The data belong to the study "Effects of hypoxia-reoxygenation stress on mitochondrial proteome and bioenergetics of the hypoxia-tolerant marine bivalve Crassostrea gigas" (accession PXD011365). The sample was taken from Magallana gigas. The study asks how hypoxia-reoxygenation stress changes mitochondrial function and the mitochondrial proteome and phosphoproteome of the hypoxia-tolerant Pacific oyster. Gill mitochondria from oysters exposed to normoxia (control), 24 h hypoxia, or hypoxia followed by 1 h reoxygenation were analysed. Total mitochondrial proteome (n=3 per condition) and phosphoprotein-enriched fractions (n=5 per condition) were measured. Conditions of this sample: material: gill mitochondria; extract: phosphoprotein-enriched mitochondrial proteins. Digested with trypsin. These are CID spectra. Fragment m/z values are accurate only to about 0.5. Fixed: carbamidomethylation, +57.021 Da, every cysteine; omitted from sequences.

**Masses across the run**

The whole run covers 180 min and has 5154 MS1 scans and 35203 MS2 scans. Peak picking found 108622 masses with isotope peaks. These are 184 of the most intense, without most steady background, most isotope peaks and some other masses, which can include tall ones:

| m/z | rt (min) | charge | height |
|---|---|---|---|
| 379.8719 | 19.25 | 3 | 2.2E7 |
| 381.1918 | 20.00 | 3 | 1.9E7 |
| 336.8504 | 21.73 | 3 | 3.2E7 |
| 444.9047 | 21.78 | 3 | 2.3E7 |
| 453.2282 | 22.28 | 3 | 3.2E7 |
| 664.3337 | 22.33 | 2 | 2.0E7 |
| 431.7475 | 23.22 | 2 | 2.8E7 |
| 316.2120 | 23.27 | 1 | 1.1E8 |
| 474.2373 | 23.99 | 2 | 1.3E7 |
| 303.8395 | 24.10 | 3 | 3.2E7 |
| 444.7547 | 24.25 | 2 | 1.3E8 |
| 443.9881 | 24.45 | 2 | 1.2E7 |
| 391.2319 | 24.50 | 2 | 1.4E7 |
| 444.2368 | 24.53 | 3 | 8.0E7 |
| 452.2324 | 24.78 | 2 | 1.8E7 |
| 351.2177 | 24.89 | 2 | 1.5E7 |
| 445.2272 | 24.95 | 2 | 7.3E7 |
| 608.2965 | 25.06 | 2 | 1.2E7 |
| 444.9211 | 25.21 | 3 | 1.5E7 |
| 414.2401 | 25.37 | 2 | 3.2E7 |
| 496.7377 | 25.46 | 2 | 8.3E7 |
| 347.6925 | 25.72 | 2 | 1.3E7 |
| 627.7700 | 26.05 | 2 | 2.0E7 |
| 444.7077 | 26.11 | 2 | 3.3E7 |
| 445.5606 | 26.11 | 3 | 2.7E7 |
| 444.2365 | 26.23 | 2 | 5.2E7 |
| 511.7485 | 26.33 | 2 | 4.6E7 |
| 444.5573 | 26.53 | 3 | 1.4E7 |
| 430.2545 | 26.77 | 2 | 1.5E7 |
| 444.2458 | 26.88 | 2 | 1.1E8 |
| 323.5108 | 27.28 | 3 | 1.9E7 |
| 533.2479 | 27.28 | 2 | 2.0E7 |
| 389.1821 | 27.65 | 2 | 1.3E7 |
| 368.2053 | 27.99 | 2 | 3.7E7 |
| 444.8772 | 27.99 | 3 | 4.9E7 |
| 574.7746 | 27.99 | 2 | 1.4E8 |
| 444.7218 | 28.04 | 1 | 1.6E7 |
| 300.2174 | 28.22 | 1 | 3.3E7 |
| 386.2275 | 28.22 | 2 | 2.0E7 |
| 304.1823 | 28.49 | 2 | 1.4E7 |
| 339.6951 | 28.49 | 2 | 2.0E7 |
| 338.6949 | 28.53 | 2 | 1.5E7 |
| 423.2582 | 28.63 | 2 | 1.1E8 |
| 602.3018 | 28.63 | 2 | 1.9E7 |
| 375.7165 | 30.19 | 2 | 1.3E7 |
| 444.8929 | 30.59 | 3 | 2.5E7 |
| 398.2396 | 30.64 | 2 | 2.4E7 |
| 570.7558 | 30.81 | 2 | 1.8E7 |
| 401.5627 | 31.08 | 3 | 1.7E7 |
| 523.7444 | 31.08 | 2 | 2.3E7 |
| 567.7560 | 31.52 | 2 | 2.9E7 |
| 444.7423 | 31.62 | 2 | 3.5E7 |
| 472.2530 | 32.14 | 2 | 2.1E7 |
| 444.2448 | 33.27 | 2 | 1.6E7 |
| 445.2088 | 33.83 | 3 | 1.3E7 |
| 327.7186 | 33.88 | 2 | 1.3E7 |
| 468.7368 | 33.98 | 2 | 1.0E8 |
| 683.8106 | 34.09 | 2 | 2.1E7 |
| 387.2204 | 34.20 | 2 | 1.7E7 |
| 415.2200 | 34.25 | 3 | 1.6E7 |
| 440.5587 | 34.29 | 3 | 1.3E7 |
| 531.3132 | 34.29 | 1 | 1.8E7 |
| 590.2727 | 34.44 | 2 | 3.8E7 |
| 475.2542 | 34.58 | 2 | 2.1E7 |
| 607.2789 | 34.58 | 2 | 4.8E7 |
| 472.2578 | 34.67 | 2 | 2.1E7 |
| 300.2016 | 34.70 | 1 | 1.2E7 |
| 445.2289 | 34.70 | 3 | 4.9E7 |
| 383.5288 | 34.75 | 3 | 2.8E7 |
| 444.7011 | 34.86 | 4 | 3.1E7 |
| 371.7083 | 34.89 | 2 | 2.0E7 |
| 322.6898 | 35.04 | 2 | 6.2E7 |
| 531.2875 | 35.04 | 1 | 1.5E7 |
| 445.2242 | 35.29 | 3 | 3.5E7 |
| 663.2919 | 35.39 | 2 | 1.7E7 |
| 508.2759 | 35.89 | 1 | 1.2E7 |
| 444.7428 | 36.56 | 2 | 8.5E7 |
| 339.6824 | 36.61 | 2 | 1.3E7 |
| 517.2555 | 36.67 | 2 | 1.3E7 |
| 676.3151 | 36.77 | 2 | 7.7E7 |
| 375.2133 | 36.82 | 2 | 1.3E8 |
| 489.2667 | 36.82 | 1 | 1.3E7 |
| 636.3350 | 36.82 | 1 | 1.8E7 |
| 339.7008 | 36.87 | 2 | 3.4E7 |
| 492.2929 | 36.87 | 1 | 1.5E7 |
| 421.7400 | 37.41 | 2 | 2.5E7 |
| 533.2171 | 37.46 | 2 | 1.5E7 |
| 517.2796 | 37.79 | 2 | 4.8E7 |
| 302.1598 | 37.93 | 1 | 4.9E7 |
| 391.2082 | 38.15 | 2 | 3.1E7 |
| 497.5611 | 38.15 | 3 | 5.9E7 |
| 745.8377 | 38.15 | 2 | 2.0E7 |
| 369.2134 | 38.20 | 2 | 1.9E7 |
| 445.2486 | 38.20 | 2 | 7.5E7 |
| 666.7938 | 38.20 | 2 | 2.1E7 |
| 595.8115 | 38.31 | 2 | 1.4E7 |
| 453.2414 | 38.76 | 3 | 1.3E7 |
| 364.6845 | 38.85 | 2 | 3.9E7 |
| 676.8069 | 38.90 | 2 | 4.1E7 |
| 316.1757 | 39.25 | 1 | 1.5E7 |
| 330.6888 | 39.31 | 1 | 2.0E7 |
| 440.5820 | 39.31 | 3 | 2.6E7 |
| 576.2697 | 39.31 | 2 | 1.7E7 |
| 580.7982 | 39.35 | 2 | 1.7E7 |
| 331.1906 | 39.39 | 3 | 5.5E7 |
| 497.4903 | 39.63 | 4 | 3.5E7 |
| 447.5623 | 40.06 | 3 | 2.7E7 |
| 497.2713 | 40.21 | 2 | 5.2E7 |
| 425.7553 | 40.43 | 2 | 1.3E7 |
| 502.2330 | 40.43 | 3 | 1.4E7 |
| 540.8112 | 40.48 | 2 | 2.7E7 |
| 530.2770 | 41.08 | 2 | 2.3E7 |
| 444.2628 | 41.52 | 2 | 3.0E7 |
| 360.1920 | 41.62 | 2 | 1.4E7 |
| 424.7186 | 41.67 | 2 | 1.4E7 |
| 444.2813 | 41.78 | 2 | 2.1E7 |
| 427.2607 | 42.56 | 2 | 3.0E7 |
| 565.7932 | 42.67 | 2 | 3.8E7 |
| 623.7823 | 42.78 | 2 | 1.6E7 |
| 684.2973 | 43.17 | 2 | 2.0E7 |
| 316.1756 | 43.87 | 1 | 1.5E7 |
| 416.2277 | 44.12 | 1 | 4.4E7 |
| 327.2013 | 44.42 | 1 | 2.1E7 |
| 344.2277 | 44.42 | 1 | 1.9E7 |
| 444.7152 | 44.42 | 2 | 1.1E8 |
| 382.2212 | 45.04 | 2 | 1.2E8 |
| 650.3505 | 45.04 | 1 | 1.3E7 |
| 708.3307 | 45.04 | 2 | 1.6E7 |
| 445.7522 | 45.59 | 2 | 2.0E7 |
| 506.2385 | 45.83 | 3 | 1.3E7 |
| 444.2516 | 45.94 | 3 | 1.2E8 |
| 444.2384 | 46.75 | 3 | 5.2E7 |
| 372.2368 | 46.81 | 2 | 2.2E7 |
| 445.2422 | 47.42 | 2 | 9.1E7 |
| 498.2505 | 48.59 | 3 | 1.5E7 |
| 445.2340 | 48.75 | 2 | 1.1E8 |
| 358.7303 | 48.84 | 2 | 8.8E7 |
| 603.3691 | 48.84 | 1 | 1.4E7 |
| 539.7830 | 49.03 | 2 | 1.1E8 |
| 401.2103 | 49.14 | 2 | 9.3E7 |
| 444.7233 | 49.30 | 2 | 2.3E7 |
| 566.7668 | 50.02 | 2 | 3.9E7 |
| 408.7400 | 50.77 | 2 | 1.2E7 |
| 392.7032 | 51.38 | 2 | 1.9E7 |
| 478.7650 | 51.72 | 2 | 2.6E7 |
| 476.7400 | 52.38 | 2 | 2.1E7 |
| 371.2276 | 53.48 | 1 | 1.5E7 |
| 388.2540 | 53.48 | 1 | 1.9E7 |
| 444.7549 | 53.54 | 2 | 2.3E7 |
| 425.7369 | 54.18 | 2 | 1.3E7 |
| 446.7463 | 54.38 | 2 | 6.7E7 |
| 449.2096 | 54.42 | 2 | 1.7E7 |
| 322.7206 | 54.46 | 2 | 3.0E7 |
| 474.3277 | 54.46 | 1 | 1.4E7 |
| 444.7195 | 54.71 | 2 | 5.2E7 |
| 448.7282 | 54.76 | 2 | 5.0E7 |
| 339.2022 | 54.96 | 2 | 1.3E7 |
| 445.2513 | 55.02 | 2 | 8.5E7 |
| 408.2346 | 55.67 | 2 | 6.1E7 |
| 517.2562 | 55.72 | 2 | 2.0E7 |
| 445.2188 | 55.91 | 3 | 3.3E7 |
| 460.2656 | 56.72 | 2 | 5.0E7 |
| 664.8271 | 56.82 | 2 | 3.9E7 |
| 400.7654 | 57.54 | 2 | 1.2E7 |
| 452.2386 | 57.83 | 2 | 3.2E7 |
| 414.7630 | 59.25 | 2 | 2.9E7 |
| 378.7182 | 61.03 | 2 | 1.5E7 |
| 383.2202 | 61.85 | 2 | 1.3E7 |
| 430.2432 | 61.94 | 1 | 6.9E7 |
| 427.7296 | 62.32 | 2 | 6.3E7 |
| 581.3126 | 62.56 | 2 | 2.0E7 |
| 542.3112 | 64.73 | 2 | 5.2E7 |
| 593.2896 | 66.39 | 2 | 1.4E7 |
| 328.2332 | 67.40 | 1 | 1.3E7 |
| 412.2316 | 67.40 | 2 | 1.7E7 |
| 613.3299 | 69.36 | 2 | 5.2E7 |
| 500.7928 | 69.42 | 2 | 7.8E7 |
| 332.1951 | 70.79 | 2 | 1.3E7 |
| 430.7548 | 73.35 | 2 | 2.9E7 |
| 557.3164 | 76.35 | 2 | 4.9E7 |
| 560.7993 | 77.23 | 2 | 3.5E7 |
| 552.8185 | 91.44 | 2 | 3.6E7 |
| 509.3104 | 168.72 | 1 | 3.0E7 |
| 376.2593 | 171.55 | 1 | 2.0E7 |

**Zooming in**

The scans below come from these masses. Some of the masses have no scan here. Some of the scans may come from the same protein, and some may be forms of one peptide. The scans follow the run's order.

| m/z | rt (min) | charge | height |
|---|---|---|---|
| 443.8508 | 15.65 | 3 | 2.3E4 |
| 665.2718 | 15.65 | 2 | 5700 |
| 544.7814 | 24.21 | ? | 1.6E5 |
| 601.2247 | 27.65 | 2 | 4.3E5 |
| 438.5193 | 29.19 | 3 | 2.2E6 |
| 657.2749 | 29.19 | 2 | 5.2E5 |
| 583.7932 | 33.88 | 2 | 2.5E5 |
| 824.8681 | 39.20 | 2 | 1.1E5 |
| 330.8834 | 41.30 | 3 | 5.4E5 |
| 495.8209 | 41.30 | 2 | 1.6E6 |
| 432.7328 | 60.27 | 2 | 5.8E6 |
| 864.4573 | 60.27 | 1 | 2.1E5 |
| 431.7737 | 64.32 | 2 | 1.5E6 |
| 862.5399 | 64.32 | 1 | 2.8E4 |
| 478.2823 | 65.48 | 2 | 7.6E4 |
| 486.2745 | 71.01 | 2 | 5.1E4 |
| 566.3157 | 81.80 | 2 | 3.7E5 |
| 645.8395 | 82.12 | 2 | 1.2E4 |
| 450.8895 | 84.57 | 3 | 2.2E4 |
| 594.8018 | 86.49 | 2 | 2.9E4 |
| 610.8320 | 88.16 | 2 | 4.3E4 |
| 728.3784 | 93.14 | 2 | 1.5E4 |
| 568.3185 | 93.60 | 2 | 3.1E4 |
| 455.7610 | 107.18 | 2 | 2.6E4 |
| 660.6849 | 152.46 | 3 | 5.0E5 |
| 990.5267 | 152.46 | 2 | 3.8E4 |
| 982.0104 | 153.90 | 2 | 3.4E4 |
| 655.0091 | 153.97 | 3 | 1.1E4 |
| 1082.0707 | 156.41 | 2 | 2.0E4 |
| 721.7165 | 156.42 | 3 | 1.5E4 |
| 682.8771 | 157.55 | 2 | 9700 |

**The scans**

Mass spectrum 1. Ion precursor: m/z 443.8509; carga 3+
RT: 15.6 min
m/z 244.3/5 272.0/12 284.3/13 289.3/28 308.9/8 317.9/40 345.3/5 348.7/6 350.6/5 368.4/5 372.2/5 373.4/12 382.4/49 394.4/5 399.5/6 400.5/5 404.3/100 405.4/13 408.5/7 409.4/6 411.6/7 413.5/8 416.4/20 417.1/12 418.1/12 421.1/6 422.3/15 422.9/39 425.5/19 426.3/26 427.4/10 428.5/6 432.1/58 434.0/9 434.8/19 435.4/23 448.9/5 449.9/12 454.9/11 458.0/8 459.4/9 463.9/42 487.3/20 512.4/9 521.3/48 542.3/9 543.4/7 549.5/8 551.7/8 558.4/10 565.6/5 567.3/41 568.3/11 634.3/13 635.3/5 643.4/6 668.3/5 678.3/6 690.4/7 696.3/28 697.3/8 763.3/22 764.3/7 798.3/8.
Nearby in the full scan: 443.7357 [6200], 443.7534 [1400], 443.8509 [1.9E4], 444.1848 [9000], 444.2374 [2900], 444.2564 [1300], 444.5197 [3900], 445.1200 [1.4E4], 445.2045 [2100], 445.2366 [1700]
Candidate peptides:
1) KDGDAM[Oxidation]EYDGGR (0.99)
Marked peaks: 289.3 -> y3 | 317.9 -> b6 2+ | 348.7 -> y6 2+ | 382.4 -> b7 2+ | 404.3 -> y4 | 405.4 -> y4 M+1 | 422.3 -> y7 2+ | 454.9 -> b8-H2O 2+ | 458.0 -> y8 2+ | 463.9 -> b8 2+ | 487.3 -> b5 | 512.4 -> b9-H2O 2+ | 521.3 -> b9 2+ | 567.3 -> y5 | 568.3 -> y5 M+1 | 634.3 -> b6 | 635.3 -> b6 M+1 | 678.3 -> y6-H2O | 696.3 -> y6 | 697.3 -> y6 M+1 | 763.3 -> b7 | 764.3 -> b7 M+1

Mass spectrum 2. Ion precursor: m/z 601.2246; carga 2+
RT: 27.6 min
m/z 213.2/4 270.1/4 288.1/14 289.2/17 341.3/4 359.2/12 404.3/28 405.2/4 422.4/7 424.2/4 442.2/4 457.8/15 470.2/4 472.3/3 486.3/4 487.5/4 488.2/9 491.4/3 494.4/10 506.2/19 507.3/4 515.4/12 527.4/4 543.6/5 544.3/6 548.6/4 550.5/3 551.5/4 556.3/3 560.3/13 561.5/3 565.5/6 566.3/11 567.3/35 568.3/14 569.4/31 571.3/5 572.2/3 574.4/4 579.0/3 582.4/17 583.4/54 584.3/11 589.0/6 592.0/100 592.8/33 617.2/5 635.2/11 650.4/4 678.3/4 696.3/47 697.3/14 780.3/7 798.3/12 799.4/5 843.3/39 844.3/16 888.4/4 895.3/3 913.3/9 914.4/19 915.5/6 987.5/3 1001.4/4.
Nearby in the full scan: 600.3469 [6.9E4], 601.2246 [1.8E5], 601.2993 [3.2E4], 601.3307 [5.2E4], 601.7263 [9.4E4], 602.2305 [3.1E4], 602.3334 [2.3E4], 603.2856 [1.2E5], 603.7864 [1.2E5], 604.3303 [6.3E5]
Compared with scan 1, this peptide measures about 128.10 Da lighter. Shared peaks include scan 1's y3, y4, y5, y6 and y8 2+. Moved by the same mass: scan 1's b5 to 359.2 (b4 here), b6 to 506.2 (b5 here), b7 to 635.2 (b6 here).
Candidate peptides:
1) DGDAM[Oxidation]EYDGGR (0.99)
Marked peaks: 270.1 -> b3-H2O | 288.1 -> b3 | 289.2 -> y3 | 341.3 -> b4-H2O | 359.2 -> b4 | 404.3 -> y4 | 405.2 -> y4 M+1 | 457.8 -> y8 2+ | 488.2 -> b5-H2O | 506.2 -> b5 | 507.3 -> b5 M+1 | 515.4 -> y9 2+ | 567.3 -> y5 | 568.3 -> y5 M+1 | 592.0 -> precursor-H2O 2+ | 617.2 -> b6-H2O | 635.2 -> b6 | 678.3 -> y6-H2O | 696.3 -> y6 | 697.3 -> y6 M+1 | 780.3 -> b7-H2O | 798.3 -> b7 | 799.4 -> b7 M+1 | 843.3 -> y7 | 844.3 -> y7 M+1 | 895.3 -> b8-H2O | 913.3 -> b8 | 914.4 -> y8 | 915.5 -> y8 M+1

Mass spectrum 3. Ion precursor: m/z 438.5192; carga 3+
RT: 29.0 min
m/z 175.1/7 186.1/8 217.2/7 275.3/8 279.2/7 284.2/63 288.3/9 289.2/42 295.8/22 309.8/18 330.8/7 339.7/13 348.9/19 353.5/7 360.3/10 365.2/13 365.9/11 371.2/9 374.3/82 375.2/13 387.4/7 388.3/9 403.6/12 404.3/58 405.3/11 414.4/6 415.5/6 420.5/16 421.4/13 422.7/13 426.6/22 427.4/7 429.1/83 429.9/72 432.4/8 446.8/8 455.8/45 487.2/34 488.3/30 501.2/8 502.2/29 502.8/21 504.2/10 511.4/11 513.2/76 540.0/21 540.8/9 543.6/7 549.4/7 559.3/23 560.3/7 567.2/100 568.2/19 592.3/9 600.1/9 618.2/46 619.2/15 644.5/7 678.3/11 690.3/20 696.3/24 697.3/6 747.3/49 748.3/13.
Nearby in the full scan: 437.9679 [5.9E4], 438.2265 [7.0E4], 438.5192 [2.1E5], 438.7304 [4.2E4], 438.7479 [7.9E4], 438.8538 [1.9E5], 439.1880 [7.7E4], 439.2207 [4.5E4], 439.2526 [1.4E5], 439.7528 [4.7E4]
Relative to scan 1, this peptide measures about 16.00 Da lighter. The peaks in common include scan 1's b5, y3, y4, y5, y6 and y6 2+. Moved by the same mass, divided by the ion's charge: that scan's b6 to 618.2, b6 2+ to 309.8, b7 to 747.3, b7 2+ to 374.3, b8 2+ to 455.8.
Candidate peptides:
1) KDGDAMEYDGGR (0.99)
Marked peaks: 175.1 -> y1 | 284.2 -> y5 2+ | 289.2 -> y3 | 309.8 -> b6 2+ | 348.9 -> y6 2+ | 365.2 -> b7-H2O 2+ | 374.3 -> b7 2+ | 404.3 -> y4 | 405.3 -> y4 M+1 | 414.4 -> y7 2+ | 446.8 -> b8-H2O 2+ | 455.8 -> b8 2+ | 487.2 -> b5 | 504.2 -> b9-H2O 2+ | 513.2 -> b9 2+ | 567.2 -> y5 | 568.2 -> y5 M+1 | 618.2 -> b6 | 619.2 -> b6 M+1 | 696.3 -> y6 | 697.3 -> y6 M+1 | 747.3 -> b7 | 748.3 -> b7 M+1

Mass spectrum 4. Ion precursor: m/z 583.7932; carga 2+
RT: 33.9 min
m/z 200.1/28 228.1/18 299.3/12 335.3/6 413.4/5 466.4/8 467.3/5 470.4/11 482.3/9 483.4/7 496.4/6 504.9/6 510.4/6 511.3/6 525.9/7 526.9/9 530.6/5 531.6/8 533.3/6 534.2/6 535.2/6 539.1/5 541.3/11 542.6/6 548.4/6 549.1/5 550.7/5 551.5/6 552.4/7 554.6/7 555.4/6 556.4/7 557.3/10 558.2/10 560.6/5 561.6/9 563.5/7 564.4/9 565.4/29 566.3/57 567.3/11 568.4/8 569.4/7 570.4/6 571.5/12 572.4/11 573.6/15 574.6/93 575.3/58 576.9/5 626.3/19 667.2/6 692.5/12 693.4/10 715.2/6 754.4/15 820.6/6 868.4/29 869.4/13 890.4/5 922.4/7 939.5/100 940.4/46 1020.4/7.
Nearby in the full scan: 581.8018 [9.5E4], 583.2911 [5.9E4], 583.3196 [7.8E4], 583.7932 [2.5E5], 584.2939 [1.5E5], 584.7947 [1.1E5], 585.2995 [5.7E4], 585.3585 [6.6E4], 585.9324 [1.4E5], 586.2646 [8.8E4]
Candidate peptides:
1) NIANQGSFSTK (0.99)
Marked peaks: 200.1 -> a2 | 228.1 -> b2 | 299.3 -> b3 | 335.3 -> y3 | 413.4 -> b4 | 470.4 -> y9 2+ | 482.3 -> y4 | 526.9 -> y10 2+ | 541.3 -> b5 | 574.6 -> precursor-H2O 2+ | 626.3 -> y6 | 667.2 -> b7-H2O | 754.4 -> y7 | 868.4 -> y8 | 869.4 -> y8 M+1 | 922.4 -> y9-NH3 | 939.5 -> y9 | 940.4 -> y9 M+1 | 1020.4 -> b10

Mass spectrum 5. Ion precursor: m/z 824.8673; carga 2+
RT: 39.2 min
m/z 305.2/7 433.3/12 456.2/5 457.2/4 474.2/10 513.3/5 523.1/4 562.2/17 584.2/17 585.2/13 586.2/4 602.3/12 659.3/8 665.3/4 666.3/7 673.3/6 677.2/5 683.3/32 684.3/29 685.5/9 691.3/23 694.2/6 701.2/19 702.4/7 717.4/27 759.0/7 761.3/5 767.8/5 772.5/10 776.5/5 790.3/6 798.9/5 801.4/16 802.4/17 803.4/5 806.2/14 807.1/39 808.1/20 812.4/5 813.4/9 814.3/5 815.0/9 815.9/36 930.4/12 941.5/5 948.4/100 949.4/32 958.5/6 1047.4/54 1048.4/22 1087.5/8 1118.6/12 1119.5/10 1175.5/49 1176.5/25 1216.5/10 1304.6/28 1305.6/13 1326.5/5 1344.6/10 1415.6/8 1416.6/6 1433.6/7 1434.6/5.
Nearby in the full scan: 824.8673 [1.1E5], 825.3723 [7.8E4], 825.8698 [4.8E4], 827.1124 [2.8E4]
Candidate peptides:
1) NTEEGAVEQEEGAASK (0.99)
Marked peaks: 305.2 -> y3 | 433.3 -> y5 | 456.2 -> b4-H2O | 474.2 -> b4 | 513.3 -> b5-H2O | 562.2 -> y6 | 584.2 -> b6-H2O | 602.3 -> b6 | 683.3 -> b7-H2O | 691.3 -> y7 | 701.2 -> b7 | 702.4 -> b7 M+1 | 717.4 -> y14 2+ | 767.8 -> y15 2+ | 801.4 -> y8-H2O | 802.4 -> y8-NH3 or a8 | 812.4 -> b8-H2O | 813.4 -> b8-NH3 | 814.3 -> b8-NH3 M+1 | 815.9 -> precursor-H2O 2+ | 930.4 -> y9-H2O or a9 | 948.4 -> y9 | 949.4 -> y9 M+1 | 958.5 -> b9 | 1047.4 -> y10 | 1048.4 -> y10 M+1 | 1087.5 -> b10 | 1118.6 -> y11 | 1119.5 -> y11 M+1 | 1175.5 -> y12 | 1176.5 -> y12 M+1 | 1216.5 -> b11 | 1304.6 -> y13 | 1305.6 -> y13 M+1 | 1326.5 -> b13-H2O | 1344.6 -> b13 | 1433.6 -> y14 | 1434.6 -> y14 M+1

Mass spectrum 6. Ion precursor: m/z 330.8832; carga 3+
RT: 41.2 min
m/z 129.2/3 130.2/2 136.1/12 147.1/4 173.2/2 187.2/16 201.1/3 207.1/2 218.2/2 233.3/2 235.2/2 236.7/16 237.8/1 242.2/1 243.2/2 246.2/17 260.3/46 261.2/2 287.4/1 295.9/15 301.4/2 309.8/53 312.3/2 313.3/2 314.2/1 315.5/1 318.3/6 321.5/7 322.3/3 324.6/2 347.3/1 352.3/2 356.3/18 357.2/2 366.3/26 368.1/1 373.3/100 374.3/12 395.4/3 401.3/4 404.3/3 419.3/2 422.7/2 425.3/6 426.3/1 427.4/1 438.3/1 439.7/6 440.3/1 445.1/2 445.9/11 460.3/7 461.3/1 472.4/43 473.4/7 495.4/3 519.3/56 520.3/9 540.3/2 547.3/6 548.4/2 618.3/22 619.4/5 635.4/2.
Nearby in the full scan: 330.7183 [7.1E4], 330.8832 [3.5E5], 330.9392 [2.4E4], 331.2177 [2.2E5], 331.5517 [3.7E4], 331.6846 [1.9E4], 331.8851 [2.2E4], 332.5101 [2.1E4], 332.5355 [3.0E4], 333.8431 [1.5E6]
Candidate peptides:
1) KQVYVLLK (0.99)
Marked peaks: 136.1 -> Y immonium | 147.1 -> y1 | 187.2 -> y3 2+ | 236.7 -> y4 2+ | 260.3 -> y2 | 309.8 -> b5 2+ | 318.3 -> y5 2+ | 356.3 -> b3 | 366.3 -> b6 2+ | 373.3 -> y3 | 374.3 -> y3 M+1 | 472.4 -> y4 | 473.4 -> y4 M+1 | 519.3 -> b4 | 520.3 -> b4 M+1 | 618.3 -> b5 | 619.4 -> b5 M+1

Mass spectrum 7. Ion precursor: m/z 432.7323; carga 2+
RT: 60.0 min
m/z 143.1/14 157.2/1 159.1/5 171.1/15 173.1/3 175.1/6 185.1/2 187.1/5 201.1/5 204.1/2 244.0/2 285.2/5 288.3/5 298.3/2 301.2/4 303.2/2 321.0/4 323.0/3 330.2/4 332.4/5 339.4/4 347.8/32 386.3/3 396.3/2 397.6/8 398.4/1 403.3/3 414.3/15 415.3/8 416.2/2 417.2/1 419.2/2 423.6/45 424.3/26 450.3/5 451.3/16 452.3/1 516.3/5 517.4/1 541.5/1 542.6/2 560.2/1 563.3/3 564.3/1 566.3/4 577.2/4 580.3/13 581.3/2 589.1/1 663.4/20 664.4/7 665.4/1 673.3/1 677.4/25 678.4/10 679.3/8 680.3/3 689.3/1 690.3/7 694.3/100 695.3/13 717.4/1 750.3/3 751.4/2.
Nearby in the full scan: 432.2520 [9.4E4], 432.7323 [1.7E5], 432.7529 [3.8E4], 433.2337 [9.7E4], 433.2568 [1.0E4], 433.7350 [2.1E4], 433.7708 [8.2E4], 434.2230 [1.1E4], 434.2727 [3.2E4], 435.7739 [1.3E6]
Candidate peptides:
1) GINEYLR (0.98)
Marked peaks: 143.1 -> a2 | 171.1 -> b2 | 175.1 -> y1 | 285.2 -> b3 | 288.3 -> y2 | 347.8 -> y5 2+ | 414.3 -> b4 | 423.6 -> precursor-H2O 2+ | 451.3 -> y3 | 452.3 -> y3 M+1 | 563.3 -> y4-NH3 | 564.3 -> y4-NH3 M+1 | 577.2 -> b5 | 580.3 -> y4 | 581.3 -> y4 M+1 | 677.4 -> y5-NH3 | 678.4 -> y5-NH3 M+1 | 690.3 -> b6 | 694.3 -> y5 | 695.3 -> y5 M+1

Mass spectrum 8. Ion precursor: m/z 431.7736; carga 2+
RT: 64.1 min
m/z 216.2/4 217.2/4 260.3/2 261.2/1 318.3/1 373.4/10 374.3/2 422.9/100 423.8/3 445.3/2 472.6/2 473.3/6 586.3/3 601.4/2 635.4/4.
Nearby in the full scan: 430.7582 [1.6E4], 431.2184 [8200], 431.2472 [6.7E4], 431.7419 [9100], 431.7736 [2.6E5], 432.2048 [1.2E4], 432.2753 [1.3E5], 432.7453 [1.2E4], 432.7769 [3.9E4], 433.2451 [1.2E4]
Candidate peptides:
1) QVYVLLK (0.99)
Marked peaks: 260.3 -> y2 | 373.4 -> y3 | 422.9 -> precursor-H2O 2+ | 473.3 -> b4-NH3 | 586.3 -> b5-NH3 | 635.4 -> y5

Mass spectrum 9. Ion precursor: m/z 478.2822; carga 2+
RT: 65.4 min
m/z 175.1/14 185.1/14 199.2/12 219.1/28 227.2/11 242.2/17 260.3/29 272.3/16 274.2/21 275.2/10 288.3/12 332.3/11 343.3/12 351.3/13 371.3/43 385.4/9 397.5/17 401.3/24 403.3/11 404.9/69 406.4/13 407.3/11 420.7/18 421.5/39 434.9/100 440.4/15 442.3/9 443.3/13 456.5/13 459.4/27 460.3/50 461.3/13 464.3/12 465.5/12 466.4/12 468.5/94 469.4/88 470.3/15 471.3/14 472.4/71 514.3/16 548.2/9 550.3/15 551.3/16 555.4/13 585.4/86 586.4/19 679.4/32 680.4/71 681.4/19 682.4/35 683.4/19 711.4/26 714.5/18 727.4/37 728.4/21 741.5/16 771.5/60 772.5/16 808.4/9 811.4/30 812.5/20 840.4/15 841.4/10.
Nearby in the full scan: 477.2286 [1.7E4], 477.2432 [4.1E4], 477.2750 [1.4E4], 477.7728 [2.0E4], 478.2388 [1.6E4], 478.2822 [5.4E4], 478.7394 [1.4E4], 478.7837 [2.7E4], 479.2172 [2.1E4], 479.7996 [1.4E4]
Candidate peptides:
1) SPGEIALIR (0.99)
Marked peaks: 175.1 -> y1 | 185.1 -> b2 | 242.2 -> b3 | 288.3 -> y2 | 371.3 -> b4 | 401.3 -> y3 | 434.9 -> y8 2+ | 472.4 -> y4 | 555.4 -> b6 | 585.4 -> y5 | 586.4 -> y5 M+1 | 714.5 -> y6 | 771.5 -> y7 | 772.5 -> y7 M+1

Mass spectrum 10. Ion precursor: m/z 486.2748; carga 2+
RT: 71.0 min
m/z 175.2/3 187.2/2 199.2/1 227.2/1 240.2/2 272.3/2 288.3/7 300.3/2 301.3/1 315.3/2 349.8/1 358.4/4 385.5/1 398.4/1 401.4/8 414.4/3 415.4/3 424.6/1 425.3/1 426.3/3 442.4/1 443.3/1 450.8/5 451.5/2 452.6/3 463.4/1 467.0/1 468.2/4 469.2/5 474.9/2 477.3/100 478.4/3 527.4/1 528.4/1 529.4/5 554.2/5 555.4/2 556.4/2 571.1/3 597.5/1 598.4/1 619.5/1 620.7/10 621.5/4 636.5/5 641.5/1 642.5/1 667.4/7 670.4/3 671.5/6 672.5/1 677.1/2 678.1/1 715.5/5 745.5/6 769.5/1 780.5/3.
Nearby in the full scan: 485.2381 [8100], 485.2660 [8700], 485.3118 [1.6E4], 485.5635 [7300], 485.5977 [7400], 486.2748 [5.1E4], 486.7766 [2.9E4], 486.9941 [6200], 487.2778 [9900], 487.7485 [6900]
Candidate peptides:
1) QQWQILR (0.80)
Marked peaks: 175.2 -> y1 | 288.3 -> y2 | 358.4 -> y5 2+ | 401.4 -> y3 | 426.3 -> b3-NH3 | 477.3 -> precursor-H2O 2+ | 529.4 -> y4 | 554.2 -> b4-NH3 | 555.4 -> b4-NH3 M+1 | 667.4 -> b5-NH3 | 715.5 -> y5 | 780.5 -> b6-NH3

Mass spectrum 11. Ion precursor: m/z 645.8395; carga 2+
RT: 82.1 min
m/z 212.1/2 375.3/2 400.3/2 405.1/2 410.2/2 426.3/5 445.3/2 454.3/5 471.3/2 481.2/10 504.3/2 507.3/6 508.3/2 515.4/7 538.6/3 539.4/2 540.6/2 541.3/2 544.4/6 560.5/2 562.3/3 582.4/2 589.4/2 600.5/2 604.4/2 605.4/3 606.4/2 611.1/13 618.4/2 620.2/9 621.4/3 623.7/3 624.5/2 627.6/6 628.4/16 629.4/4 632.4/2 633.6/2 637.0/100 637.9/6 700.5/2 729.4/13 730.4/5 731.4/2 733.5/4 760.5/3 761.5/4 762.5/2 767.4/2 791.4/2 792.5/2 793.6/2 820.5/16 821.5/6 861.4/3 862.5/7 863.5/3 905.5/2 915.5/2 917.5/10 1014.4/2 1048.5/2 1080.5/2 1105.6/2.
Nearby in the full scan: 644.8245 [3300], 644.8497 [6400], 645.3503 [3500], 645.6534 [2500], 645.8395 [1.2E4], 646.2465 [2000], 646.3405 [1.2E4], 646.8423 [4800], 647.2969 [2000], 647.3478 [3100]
Candidate peptides:
1) QNDISLLCTVK (0.99)
Marked peaks: 454.3 -> b4-NH3 | 471.3 -> b4 | 507.3 -> y4 | 508.3 -> y4 M+1 | 541.3 -> b5-NH3 | 620.2 -> y5 | 637.0 -> precursor-H2O 2+ | 733.5 -> y6 | 767.4 -> b7-NH3 | 820.5 -> y7 | 821.5 -> y7 M+1 | 915.5 -> y8-H2O | 1048.5 -> y9

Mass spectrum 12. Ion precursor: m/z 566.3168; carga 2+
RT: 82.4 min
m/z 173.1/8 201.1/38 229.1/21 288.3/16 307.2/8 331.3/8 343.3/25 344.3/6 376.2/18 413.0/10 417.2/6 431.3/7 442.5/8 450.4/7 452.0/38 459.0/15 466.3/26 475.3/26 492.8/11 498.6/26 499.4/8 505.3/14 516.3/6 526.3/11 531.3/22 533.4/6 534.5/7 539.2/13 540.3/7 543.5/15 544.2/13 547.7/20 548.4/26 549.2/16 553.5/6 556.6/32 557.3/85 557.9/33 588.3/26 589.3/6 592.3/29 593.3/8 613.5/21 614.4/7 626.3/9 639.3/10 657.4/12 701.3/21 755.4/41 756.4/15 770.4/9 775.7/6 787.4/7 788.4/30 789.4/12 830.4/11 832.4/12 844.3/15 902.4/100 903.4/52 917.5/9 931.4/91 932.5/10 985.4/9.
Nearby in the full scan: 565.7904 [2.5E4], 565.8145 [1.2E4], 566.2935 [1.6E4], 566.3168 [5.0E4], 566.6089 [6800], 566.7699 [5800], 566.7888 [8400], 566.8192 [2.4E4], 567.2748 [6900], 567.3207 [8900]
Candidate peptides:
1) TVTEILDNVK (0.99)
Marked peaks: 173.1 -> a2 | 201.1 -> b2 | 229.1 -> y2-NH3 | 431.3 -> b4 | 466.3 -> y8 2+ | 475.3 -> y4 | 526.3 -> b5-H2O | 557.3 -> precursor-H2O 2+ | 588.3 -> y5 | 589.3 -> y5 M+1 | 639.3 -> b6-H2O | 657.4 -> b6 | 701.3 -> y6 | 830.4 -> y7 | 931.4 -> y8 | 932.5 -> y8 M+1 | 985.4 -> b9

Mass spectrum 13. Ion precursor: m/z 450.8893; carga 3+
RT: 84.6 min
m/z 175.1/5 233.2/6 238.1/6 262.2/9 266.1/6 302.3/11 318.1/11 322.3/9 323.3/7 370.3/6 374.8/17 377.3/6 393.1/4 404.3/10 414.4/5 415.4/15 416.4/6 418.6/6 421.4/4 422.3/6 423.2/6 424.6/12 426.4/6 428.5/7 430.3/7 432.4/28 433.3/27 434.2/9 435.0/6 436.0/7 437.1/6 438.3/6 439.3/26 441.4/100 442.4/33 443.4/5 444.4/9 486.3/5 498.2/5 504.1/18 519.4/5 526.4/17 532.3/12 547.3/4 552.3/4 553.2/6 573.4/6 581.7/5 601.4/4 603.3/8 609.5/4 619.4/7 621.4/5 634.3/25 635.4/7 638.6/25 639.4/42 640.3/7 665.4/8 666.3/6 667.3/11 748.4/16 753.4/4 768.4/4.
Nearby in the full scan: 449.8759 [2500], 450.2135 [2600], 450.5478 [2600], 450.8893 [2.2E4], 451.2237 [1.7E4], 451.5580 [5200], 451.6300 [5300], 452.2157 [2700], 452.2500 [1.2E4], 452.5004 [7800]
Candidate peptides:
1) TSSDIVNWATEK (0.90)
Marked peaks: 302.3 -> b6 2+ | 374.8 -> y6 2+ | 377.3 -> y3 | 415.4 -> y7-H2O 2+ | 424.6 -> y7 2+ | 504.1 -> b5 | 603.3 -> b6 | 634.3 -> y5 | 635.4 -> y5 M+1 | 748.4 -> y6

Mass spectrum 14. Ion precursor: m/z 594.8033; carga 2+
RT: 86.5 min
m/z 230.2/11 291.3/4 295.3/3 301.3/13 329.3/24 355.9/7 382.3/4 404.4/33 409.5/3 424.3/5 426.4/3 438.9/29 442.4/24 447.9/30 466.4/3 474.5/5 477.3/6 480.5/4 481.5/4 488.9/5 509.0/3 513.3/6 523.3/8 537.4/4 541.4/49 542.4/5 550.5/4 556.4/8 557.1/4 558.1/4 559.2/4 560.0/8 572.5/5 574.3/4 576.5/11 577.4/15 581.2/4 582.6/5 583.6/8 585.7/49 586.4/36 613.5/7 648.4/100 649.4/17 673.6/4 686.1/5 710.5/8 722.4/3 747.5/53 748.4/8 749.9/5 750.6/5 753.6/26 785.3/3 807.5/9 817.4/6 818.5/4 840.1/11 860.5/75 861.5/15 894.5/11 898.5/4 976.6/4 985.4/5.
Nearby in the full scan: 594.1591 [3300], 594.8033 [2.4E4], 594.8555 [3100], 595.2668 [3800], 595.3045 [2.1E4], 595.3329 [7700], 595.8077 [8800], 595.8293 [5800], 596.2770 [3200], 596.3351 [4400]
Candidate peptides:
1) DGGVLVGNWSGK (0.99)
Marked peaks: 230.2 -> b3 | 291.3 -> y3 | 301.3 -> a4 | 329.3 -> b4 | 424.3 -> b5-H2O | 442.4 -> b5 | 477.3 -> y4 | 523.3 -> b6-H2O | 537.4 -> y11 2+ | 541.4 -> b6 | 542.4 -> b6 M+1 | 574.3 -> y5-NH3 | 585.7 -> precursor-H2O 2+ | 648.4 -> y6 | 649.4 -> y6 M+1 | 747.5 -> y7 | 748.4 -> y7 M+1 | 860.5 -> y8 | 861.5 -> y8 M+1 | 898.5 -> b9

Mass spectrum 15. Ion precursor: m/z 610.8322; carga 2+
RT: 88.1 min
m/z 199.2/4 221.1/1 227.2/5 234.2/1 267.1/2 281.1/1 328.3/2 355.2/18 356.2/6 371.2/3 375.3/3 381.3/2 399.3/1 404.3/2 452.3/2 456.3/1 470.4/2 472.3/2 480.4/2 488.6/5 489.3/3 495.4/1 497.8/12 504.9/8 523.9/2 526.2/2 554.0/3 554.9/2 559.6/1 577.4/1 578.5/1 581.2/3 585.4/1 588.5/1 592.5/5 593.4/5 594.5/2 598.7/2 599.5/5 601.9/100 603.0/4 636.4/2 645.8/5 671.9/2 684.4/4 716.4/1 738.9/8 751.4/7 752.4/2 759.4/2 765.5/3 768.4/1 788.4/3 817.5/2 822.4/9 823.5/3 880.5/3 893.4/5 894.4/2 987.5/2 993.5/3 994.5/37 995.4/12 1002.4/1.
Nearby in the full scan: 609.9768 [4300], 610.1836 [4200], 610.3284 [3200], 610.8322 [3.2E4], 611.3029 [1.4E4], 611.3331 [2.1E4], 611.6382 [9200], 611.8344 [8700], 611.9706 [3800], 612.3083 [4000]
Candidate peptides:
1) LLTAADMTGLSK (0.99)
Marked peaks: 199.2 -> a2 | 227.2 -> b2 | 371.2 -> a4 | 381.3 -> b4-H2O | 404.3 -> y4 | 470.4 -> b5 | 497.8 -> y10 2+ | 601.9 -> precursor-H2O 2+ | 636.4 -> y6 | 716.4 -> b7 | 751.4 -> y7 | 752.4 -> y7 M+1 | 817.5 -> b8 | 822.4 -> y8 | 823.5 -> y8 M+1 | 893.4 -> y9 | 894.4 -> y9 M+1 | 987.5 -> b10 | 994.5 -> y10 | 995.4 -> y10 M+1

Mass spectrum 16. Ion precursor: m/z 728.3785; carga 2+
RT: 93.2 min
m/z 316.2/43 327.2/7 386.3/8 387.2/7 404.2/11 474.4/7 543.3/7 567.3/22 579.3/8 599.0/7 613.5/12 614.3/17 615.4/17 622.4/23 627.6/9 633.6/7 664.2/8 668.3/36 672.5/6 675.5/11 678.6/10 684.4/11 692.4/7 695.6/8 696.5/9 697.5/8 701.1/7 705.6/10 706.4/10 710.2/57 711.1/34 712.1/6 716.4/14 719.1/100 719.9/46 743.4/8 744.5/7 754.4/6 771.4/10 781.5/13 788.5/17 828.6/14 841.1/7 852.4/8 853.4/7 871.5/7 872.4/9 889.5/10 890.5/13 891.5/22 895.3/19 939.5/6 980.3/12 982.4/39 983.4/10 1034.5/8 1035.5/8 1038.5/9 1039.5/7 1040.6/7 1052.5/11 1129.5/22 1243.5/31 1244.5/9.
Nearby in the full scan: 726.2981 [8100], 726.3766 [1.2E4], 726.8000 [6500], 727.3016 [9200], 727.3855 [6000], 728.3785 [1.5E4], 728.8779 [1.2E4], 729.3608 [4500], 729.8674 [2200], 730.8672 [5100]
Candidate peptides:
1) VLNFSNLTYEQK (0.99)
Marked peaks: 327.2 -> b3 | 386.3 -> y3-H2O | 404.2 -> y3 | 474.4 -> b4 | 543.3 -> b5-H2O | 567.3 -> y4 | 613.5 -> y10-H2O 2+ | 622.4 -> y10 2+ | 668.3 -> y5 | 675.5 -> b6 | 719.1 -> precursor-H2O 2+ | 771.4 -> b7-NH3 | 781.5 -> y6 | 788.5 -> b7 | 871.5 -> b8-H2O | 872.4 -> b8-NH3 | 889.5 -> b8 | 895.3 -> y7 | 982.4 -> y8 | 983.4 -> y8 M+1 | 1034.5 -> b9-H2O | 1035.5 -> b9-NH3 | 1052.5 -> b9 | 1129.5 -> y9 | 1243.5 -> y10 | 1244.5 -> y10 M+1

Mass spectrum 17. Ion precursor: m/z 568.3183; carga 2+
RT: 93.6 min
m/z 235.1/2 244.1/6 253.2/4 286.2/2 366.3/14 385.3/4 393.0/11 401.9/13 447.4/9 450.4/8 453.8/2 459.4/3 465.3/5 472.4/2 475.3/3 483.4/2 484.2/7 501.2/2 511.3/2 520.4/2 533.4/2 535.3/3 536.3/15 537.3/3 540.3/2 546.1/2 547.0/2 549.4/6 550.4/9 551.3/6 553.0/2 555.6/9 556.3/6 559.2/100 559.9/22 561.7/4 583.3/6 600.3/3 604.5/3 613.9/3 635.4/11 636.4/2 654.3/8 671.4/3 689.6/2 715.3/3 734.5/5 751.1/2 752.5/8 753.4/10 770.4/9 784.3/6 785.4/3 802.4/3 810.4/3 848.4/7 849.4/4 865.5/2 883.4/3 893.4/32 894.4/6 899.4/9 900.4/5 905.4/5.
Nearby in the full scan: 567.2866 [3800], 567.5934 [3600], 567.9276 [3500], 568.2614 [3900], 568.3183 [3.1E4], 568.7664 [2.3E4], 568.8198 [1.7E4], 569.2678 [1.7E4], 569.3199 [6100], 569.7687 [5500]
Candidate peptides:
1) QLCVVAVLPH (0.99)
Marked peaks: 235.1 -> y2-H2O | 253.2 -> y2 | 366.3 -> y3 | 465.3 -> y4 | 484.2 -> b4-NH3 | 501.2 -> b4 | 536.3 -> y5 | 537.3 -> y5 M+1 | 559.2 -> precursor-H2O 2+ | 583.3 -> b5-NH3 | 600.3 -> b5 | 635.4 -> y6 | 636.4 -> y6 M+1 | 654.3 -> b6-NH3 | 671.4 -> b6 | 734.5 -> y7 | 752.5 -> b7-H2O | 753.4 -> b7-NH3 | 770.4 -> b7 | 865.5 -> b8-H2O | 883.4 -> b8

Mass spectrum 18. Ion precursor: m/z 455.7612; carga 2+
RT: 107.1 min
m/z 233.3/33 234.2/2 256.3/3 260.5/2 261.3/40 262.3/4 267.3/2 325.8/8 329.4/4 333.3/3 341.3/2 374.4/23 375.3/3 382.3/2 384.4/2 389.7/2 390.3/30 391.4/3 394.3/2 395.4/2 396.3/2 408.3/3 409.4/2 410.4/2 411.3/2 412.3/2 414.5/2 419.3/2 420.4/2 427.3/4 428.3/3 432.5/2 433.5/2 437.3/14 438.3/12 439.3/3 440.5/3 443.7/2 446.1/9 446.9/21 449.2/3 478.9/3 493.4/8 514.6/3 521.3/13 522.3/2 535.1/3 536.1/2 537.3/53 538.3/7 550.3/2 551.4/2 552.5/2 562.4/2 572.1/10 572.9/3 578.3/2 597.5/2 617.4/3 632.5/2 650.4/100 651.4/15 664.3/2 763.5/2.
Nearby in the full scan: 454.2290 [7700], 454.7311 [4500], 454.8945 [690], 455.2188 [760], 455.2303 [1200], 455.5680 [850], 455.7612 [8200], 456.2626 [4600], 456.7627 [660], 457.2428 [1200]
Candidate peptides:
1) FLLFGTGR (0.99)
Marked peaks: 233.3 -> a2 | 261.3 -> b2 | 325.8 -> y6 2+ | 333.3 -> y3 | 374.4 -> b3 | 375.3 -> b3 M+1 | 382.3 -> y7 2+ | 390.3 -> y4 | 391.4 -> y4 M+1 | 446.9 -> precursor-H2O 2+ | 493.4 -> a4 | 521.3 -> b4 | 522.3 -> b4 M+1 | 537.3 -> y5 | 538.3 -> y5 M+1 | 650.4 -> y6 | 651.4 -> y6 M+1

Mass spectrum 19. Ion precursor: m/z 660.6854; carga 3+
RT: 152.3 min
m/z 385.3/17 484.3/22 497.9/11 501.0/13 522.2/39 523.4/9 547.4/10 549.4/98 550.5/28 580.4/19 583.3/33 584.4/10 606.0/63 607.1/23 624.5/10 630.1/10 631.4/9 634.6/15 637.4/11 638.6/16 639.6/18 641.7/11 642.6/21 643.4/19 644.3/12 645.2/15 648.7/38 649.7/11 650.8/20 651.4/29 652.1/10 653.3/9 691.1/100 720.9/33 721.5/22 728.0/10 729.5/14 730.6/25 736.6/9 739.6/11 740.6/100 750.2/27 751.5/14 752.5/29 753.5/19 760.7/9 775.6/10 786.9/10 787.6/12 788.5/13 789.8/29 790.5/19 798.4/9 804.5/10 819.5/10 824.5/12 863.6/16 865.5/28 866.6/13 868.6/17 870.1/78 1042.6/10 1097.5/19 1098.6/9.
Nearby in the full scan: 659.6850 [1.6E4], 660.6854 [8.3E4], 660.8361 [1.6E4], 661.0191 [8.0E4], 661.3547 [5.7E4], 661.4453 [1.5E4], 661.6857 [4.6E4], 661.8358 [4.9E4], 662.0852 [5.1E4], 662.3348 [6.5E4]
Candidate peptides:
1) QLCVVAVLPHILDCQSK (0.99)
Marked peaks: 501.0 -> y8 2+ or b4 | 522.2 -> y4 | 523.4 -> y4 M+1 | 549.4 -> y9 2+ | 583.3 -> b5-NH3 | 584.4 -> b5-NH3 M+1 | 606.0 -> y10 2+ | 637.4 -> y5 | 691.1 -> y12 2+ | 720.9 -> b13-H2O 2+ | 740.6 -> y13 2+ | 750.2 -> y6 | 752.5 -> b7-H2O | 789.8 -> y14 2+ | 863.6 -> y7 | 870.1 -> y15 2+ | 1097.5 -> y9 | 1098.6 -> y9 M+1

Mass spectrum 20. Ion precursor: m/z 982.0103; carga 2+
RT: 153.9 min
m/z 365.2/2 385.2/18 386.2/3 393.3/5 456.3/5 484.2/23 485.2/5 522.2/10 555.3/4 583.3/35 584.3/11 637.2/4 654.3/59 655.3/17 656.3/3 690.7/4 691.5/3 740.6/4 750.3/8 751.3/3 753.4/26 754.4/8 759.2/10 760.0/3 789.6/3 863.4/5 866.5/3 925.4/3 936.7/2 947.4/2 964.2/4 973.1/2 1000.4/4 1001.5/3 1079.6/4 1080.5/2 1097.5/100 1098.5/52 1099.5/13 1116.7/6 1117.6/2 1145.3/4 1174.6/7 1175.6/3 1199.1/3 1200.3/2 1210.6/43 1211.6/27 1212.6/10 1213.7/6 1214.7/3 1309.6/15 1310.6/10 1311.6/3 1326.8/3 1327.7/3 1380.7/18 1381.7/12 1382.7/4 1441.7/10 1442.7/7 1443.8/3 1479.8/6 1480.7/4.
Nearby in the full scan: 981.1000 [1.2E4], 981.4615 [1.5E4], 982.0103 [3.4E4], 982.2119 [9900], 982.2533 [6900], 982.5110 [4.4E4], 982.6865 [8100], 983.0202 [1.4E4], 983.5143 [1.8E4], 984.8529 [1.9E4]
Compared with scan 19, this peptide measures about 17.03 Da lighter. Shared peaks include scan 19's y4, y6, y7 and y9.
Candidate peptides:
1) [Gln->pyro-Glu]-QLCVVAVLPHILDCQSK (0.99)
Marked peaks: 385.2 -> b3 | 386.2 -> b3 M+1 | 456.3 -> a4 | 484.2 -> b4 | 485.2 -> b4 M+1 | 522.2 -> y4 | 555.3 -> a5 | 583.3 -> b5 | 584.3 -> b5 M+1 | 654.3 -> b6 | 655.3 -> b6 M+1 | 750.3 -> y6 | 751.3 -> y6 M+1 | 753.4 -> b7 | 754.4 -> b7 M+1 | 863.4 -> y7 | 866.5 -> b8 | 973.1 -> precursor-H2O 2+ | 1000.4 -> y8 | 1001.5 -> y8 M+1 | 1097.5 -> y9 | 1098.5 -> y9 M+1 | 1210.6 -> y10 | 1211.6 -> y10 M+1 | 1309.6 -> y11 | 1310.6 -> y11 M+1 | 1326.8 -> b12 | 1327.7 -> b12 M+1 | 1380.7 -> y12 | 1381.7 -> y12 M+1 | 1441.7 -> b13 | 1442.7 -> b13 M+1 | 1479.8 -> y13 | 1480.7 -> y13 M+1

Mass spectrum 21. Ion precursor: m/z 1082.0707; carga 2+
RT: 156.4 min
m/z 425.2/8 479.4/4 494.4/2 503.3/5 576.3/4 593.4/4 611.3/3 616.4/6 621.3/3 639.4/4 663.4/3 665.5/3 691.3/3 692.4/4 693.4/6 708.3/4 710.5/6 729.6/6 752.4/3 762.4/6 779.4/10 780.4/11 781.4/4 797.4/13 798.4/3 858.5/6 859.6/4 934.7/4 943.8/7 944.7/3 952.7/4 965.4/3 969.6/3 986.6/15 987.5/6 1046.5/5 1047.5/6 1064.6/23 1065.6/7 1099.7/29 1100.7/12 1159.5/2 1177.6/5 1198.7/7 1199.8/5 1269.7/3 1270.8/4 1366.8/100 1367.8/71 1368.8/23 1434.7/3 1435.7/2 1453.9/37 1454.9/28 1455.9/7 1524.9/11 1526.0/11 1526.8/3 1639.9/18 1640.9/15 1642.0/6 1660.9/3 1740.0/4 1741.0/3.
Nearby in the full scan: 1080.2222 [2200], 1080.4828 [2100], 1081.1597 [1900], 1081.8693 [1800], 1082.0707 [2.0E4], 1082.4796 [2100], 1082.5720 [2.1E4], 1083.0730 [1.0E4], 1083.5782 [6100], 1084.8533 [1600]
Candidate peptides:
1) YNFVDASPAVIQELLNEIK (0.99)
Marked peaks: 425.2 -> b3 | 503.3 -> y4 | 611.3 -> a5 | 616.4 -> y5 | 621.3 -> b5-H2O | 639.4 -> b5 | 692.4 -> b6-H2O | 693.4 -> b6-NH3 | 710.5 -> b6 | 729.6 -> y6 | 779.4 -> b7-H2O | 780.4 -> b7-NH3 | 781.4 -> b7-NH3 M+1 | 797.4 -> b7 | 798.4 -> b7 M+1 | 858.5 -> y7 | 965.4 -> b9 | 969.6 -> y8-NH3 | 986.6 -> y8 | 987.5 -> y8 M+1 | 1046.5 -> b10-H2O | 1047.5 -> b10-NH3 | 1064.6 -> b10 | 1065.6 -> b10 M+1 | 1099.7 -> y9 | 1100.7 -> y9 M+1 | 1159.5 -> b11-H2O | 1177.6 -> b11 | 1198.7 -> y10 | 1199.8 -> y10 M+1 | 1269.7 -> y11 | 1366.8 -> y12 | 1367.8 -> y12 M+1 | 1434.7 -> b13 | 1435.7 -> b13 M+1 | 1453.9 -> y13 | 1454.9 -> y13 M+1 | 1524.9 -> y14 | 1526.0 -> y14 M+1 | 1639.9 -> y15 | 1640.9 -> y15 M+1 | 1660.9 -> b15

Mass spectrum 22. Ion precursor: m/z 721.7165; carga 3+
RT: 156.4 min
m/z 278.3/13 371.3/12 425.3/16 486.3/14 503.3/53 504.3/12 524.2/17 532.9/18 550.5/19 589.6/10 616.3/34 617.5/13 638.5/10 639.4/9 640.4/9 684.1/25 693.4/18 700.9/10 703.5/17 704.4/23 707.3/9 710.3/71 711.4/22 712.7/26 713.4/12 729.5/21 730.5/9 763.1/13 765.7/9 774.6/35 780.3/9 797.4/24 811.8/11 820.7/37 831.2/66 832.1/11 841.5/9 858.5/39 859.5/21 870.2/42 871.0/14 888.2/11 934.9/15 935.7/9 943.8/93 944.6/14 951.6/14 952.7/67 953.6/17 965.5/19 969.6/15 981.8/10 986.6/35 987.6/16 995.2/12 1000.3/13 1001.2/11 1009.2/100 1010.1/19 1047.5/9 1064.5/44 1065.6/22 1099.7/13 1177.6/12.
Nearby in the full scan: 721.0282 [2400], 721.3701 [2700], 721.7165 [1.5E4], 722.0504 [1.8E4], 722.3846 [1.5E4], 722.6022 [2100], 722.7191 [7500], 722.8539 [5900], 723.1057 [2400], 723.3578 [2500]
Same neutral mass as scan 21, at another charge and at about the same time. Recurring here: scan 21's b10, b11, y4, y5, y6, y7, y8 and y9.
Candidate peptides:
1) YNFVDASPAVIQELLNEIK (0.99)
Marked peaks: 425.3 -> b3 | 503.3 -> y4 | 504.3 -> y4 M+1 | 524.2 -> b4 | 532.9 -> b10 2+ | 550.5 -> y9 2+ | 589.6 -> b11 2+ | 616.3 -> y5 | 617.5 -> y5 M+1 | 684.1 -> y12 2+ | 710.3 -> b6 | 711.4 -> b6 M+1 | 729.5 -> y6 | 730.5 -> y6 M+1 | 763.1 -> y14 2+ | 774.6 -> b14 2+ | 780.3 -> b7-NH3 | 797.4 -> b7 | 820.7 -> y15 2+ | 831.2 -> b15 2+ | 858.5 -> y7 | 859.5 -> y7 M+1 | 870.2 -> y16 2+ | 888.2 -> b16 2+ | 943.8 -> y17 2+ | 952.7 -> b17 2+ | 965.5 -> b9 | 969.6 -> y8-NH3 | 986.6 -> y8 | 987.6 -> y8 M+1 | 1009.2 -> b18 2+ | 1064.5 -> b10 | 1065.6 -> b10 M+1 | 1099.7 -> y9 | 1177.6 -> b11

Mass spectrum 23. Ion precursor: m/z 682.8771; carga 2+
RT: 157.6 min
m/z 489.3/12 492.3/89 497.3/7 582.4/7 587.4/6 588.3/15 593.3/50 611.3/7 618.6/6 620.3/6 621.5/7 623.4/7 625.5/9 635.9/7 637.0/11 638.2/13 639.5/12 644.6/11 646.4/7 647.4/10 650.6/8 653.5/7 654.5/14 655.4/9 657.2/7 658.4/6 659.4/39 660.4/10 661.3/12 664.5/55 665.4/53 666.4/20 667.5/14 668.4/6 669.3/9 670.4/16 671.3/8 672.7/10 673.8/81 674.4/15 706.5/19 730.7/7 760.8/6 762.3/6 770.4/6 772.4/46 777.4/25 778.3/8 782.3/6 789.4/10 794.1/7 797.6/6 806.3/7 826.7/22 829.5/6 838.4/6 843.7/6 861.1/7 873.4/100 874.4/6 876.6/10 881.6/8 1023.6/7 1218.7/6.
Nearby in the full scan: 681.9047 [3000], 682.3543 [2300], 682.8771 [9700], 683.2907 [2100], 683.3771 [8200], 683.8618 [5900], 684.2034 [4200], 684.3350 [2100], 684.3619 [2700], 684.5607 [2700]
Candidate peptides:
1) [Acetyl]-ADIFVALTPFTK (0.99)
Marked peaks: 489.3 -> b4 | 492.3 -> y4 | 588.3 -> b5 | 593.3 -> y5 | 659.4 -> b6 | 660.4 -> b6 M+1 | 673.8 -> precursor-H2O 2+ | 706.5 -> y6 | 772.4 -> b7 | 777.4 -> y7 | 778.3 -> y7 M+1 | 873.4 -> b8 | 874.4 -> b8 M+1 | 876.6 -> y8 | 1023.6 -> y9 | 1218.7 -> b11

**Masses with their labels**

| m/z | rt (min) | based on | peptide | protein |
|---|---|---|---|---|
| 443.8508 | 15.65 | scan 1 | KDGDAM[Oxidation]EYDGGR | protein disulfide-isomerase (A0A8W8MXV3) |
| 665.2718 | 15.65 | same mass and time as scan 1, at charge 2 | KDGDAM[Oxidation]EYDGGR | protein disulfide-isomerase (A0A8W8MXV3) |
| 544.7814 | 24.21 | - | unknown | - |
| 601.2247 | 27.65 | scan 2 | DGDAM[Oxidation]EYDGGR | protein disulfide-isomerase (A0A8W8MXV3) |
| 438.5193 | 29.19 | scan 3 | KDGDAMEYDGGR | protein disulfide-isomerase (A0A8W8MXV3) |
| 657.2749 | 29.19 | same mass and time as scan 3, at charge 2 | KDGDAMEYDGGR | protein disulfide-isomerase (A0A8W8MXV3) |
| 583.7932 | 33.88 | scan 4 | NIANQGSFSTK | Secernin-2 (A0A8W8MQ12) |
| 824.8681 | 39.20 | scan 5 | NTEEGAVEQEEGAASK | Uncharacterized protein (K1RRH6) |
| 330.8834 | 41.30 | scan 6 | KQVYVLLK | protein disulfide-isomerase (A0A8W8MXV3) |
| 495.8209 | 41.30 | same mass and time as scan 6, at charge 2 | KQVYVLLK | protein disulfide-isomerase (A0A8W8MXV3) |
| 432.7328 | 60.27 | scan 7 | GINEYLR | protein disulfide-isomerase (A0A8W8MXV3) |
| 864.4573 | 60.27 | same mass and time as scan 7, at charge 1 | GINEYLR | protein disulfide-isomerase (A0A8W8MXV3) |
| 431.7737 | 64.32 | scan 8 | QVYVLLK | protein disulfide-isomerase (A0A8W8MXV3) |
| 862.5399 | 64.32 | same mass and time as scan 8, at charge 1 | QVYVLLK | protein disulfide-isomerase (A0A8W8MXV3) |
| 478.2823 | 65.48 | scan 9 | SPGEIALIR | Aminopeptidase P N-terminal domain-containing protein (A0A8W8L8E4) |
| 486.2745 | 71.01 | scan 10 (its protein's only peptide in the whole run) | QQWQILR (uncertain) | Eukaryotic translation initiation factor 3 subunit M (A0A8W8MYJ5), if the peptide is right (rests on one peptide) |
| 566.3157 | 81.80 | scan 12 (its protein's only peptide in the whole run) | TVTEILDNVK | UBC core domain-containing protein (A0A8W8KCF0) (rests on one peptide) |
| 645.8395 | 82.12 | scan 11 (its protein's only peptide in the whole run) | QNDISLLCTVK | Vang-like protein (A0A8W8KSD1) (rests on one peptide) |
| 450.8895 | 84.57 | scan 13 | TSSDIVNWATEK | protein disulfide-isomerase (A0A8W8MXV3) |
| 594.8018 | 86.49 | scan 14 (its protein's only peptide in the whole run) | DGGVLVGNWSGK | Transglutaminase-like domain-containing protein (A0A8W8JVG2) (rests on one peptide) |
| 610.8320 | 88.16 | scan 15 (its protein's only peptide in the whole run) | LLTAADMTGLSK | Anoctamin (K1QNT4) (rests on one peptide) |
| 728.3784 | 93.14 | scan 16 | VLNFSNLTYEQK | Aminopeptidase P N-terminal domain-containing protein (A0A8W8L8E4) |
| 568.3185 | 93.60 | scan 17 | QLCVVAVLPH | protein disulfide-isomerase (A0A8W8MXV3) |
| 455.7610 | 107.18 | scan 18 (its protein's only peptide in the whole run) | FLLFGTGR | Cytochrome P450 1A1 (K1PT58) (rests on one peptide) |
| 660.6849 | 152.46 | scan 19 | QLCVVAVLPHILDCQSK | protein disulfide-isomerase (A0A8W8MXV3) |
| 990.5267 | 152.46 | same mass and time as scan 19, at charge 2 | QLCVVAVLPHILDCQSK | protein disulfide-isomerase (A0A8W8MXV3) |
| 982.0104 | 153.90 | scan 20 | [Gln->pyro-Glu]-QLCVVAVLPHILDCQSK | protein disulfide-isomerase (A0A8W8MXV3) |
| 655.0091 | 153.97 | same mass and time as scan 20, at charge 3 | [Gln->pyro-Glu]-QLCVVAVLPHILDCQSK | protein disulfide-isomerase (A0A8W8MXV3) |
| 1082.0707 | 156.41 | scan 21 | YNFVDASPAVIQELLNEIK | UspA domain-containing protein (A0A8W8MRT0) |
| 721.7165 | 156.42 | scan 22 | YNFVDASPAVIQELLNEIK | UspA domain-containing protein (A0A8W8MRT0) |
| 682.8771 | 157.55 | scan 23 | [Acetyl]-ADIFVALTPFTK | Secernin-2 (A0A8W8MQ12) |

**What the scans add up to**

- Scans 1, 2, 3, 6, 7, 8, 13, 17, 19 and 20: 8 peptides of protein disulfide-isomerase (A0A8W8MXV3, Magallana gigas). These scans cover residues 260-283, 310-326, 381-388 and 395-401 of its 454 residues.
- Scans 4 and 23: 2 peptides of Secernin-2 (A0A8W8MQ12, Magallana gigas). These scans cover residues 48-59 and 291-301 of its 444 residues.
- Scans 9 and 16: 2 peptides of Aminopeptidase P N-terminal domain-containing protein (A0A8W8L8E4, Magallana gigas). These scans cover residues 219-227 and 325-336 of its 507 residues.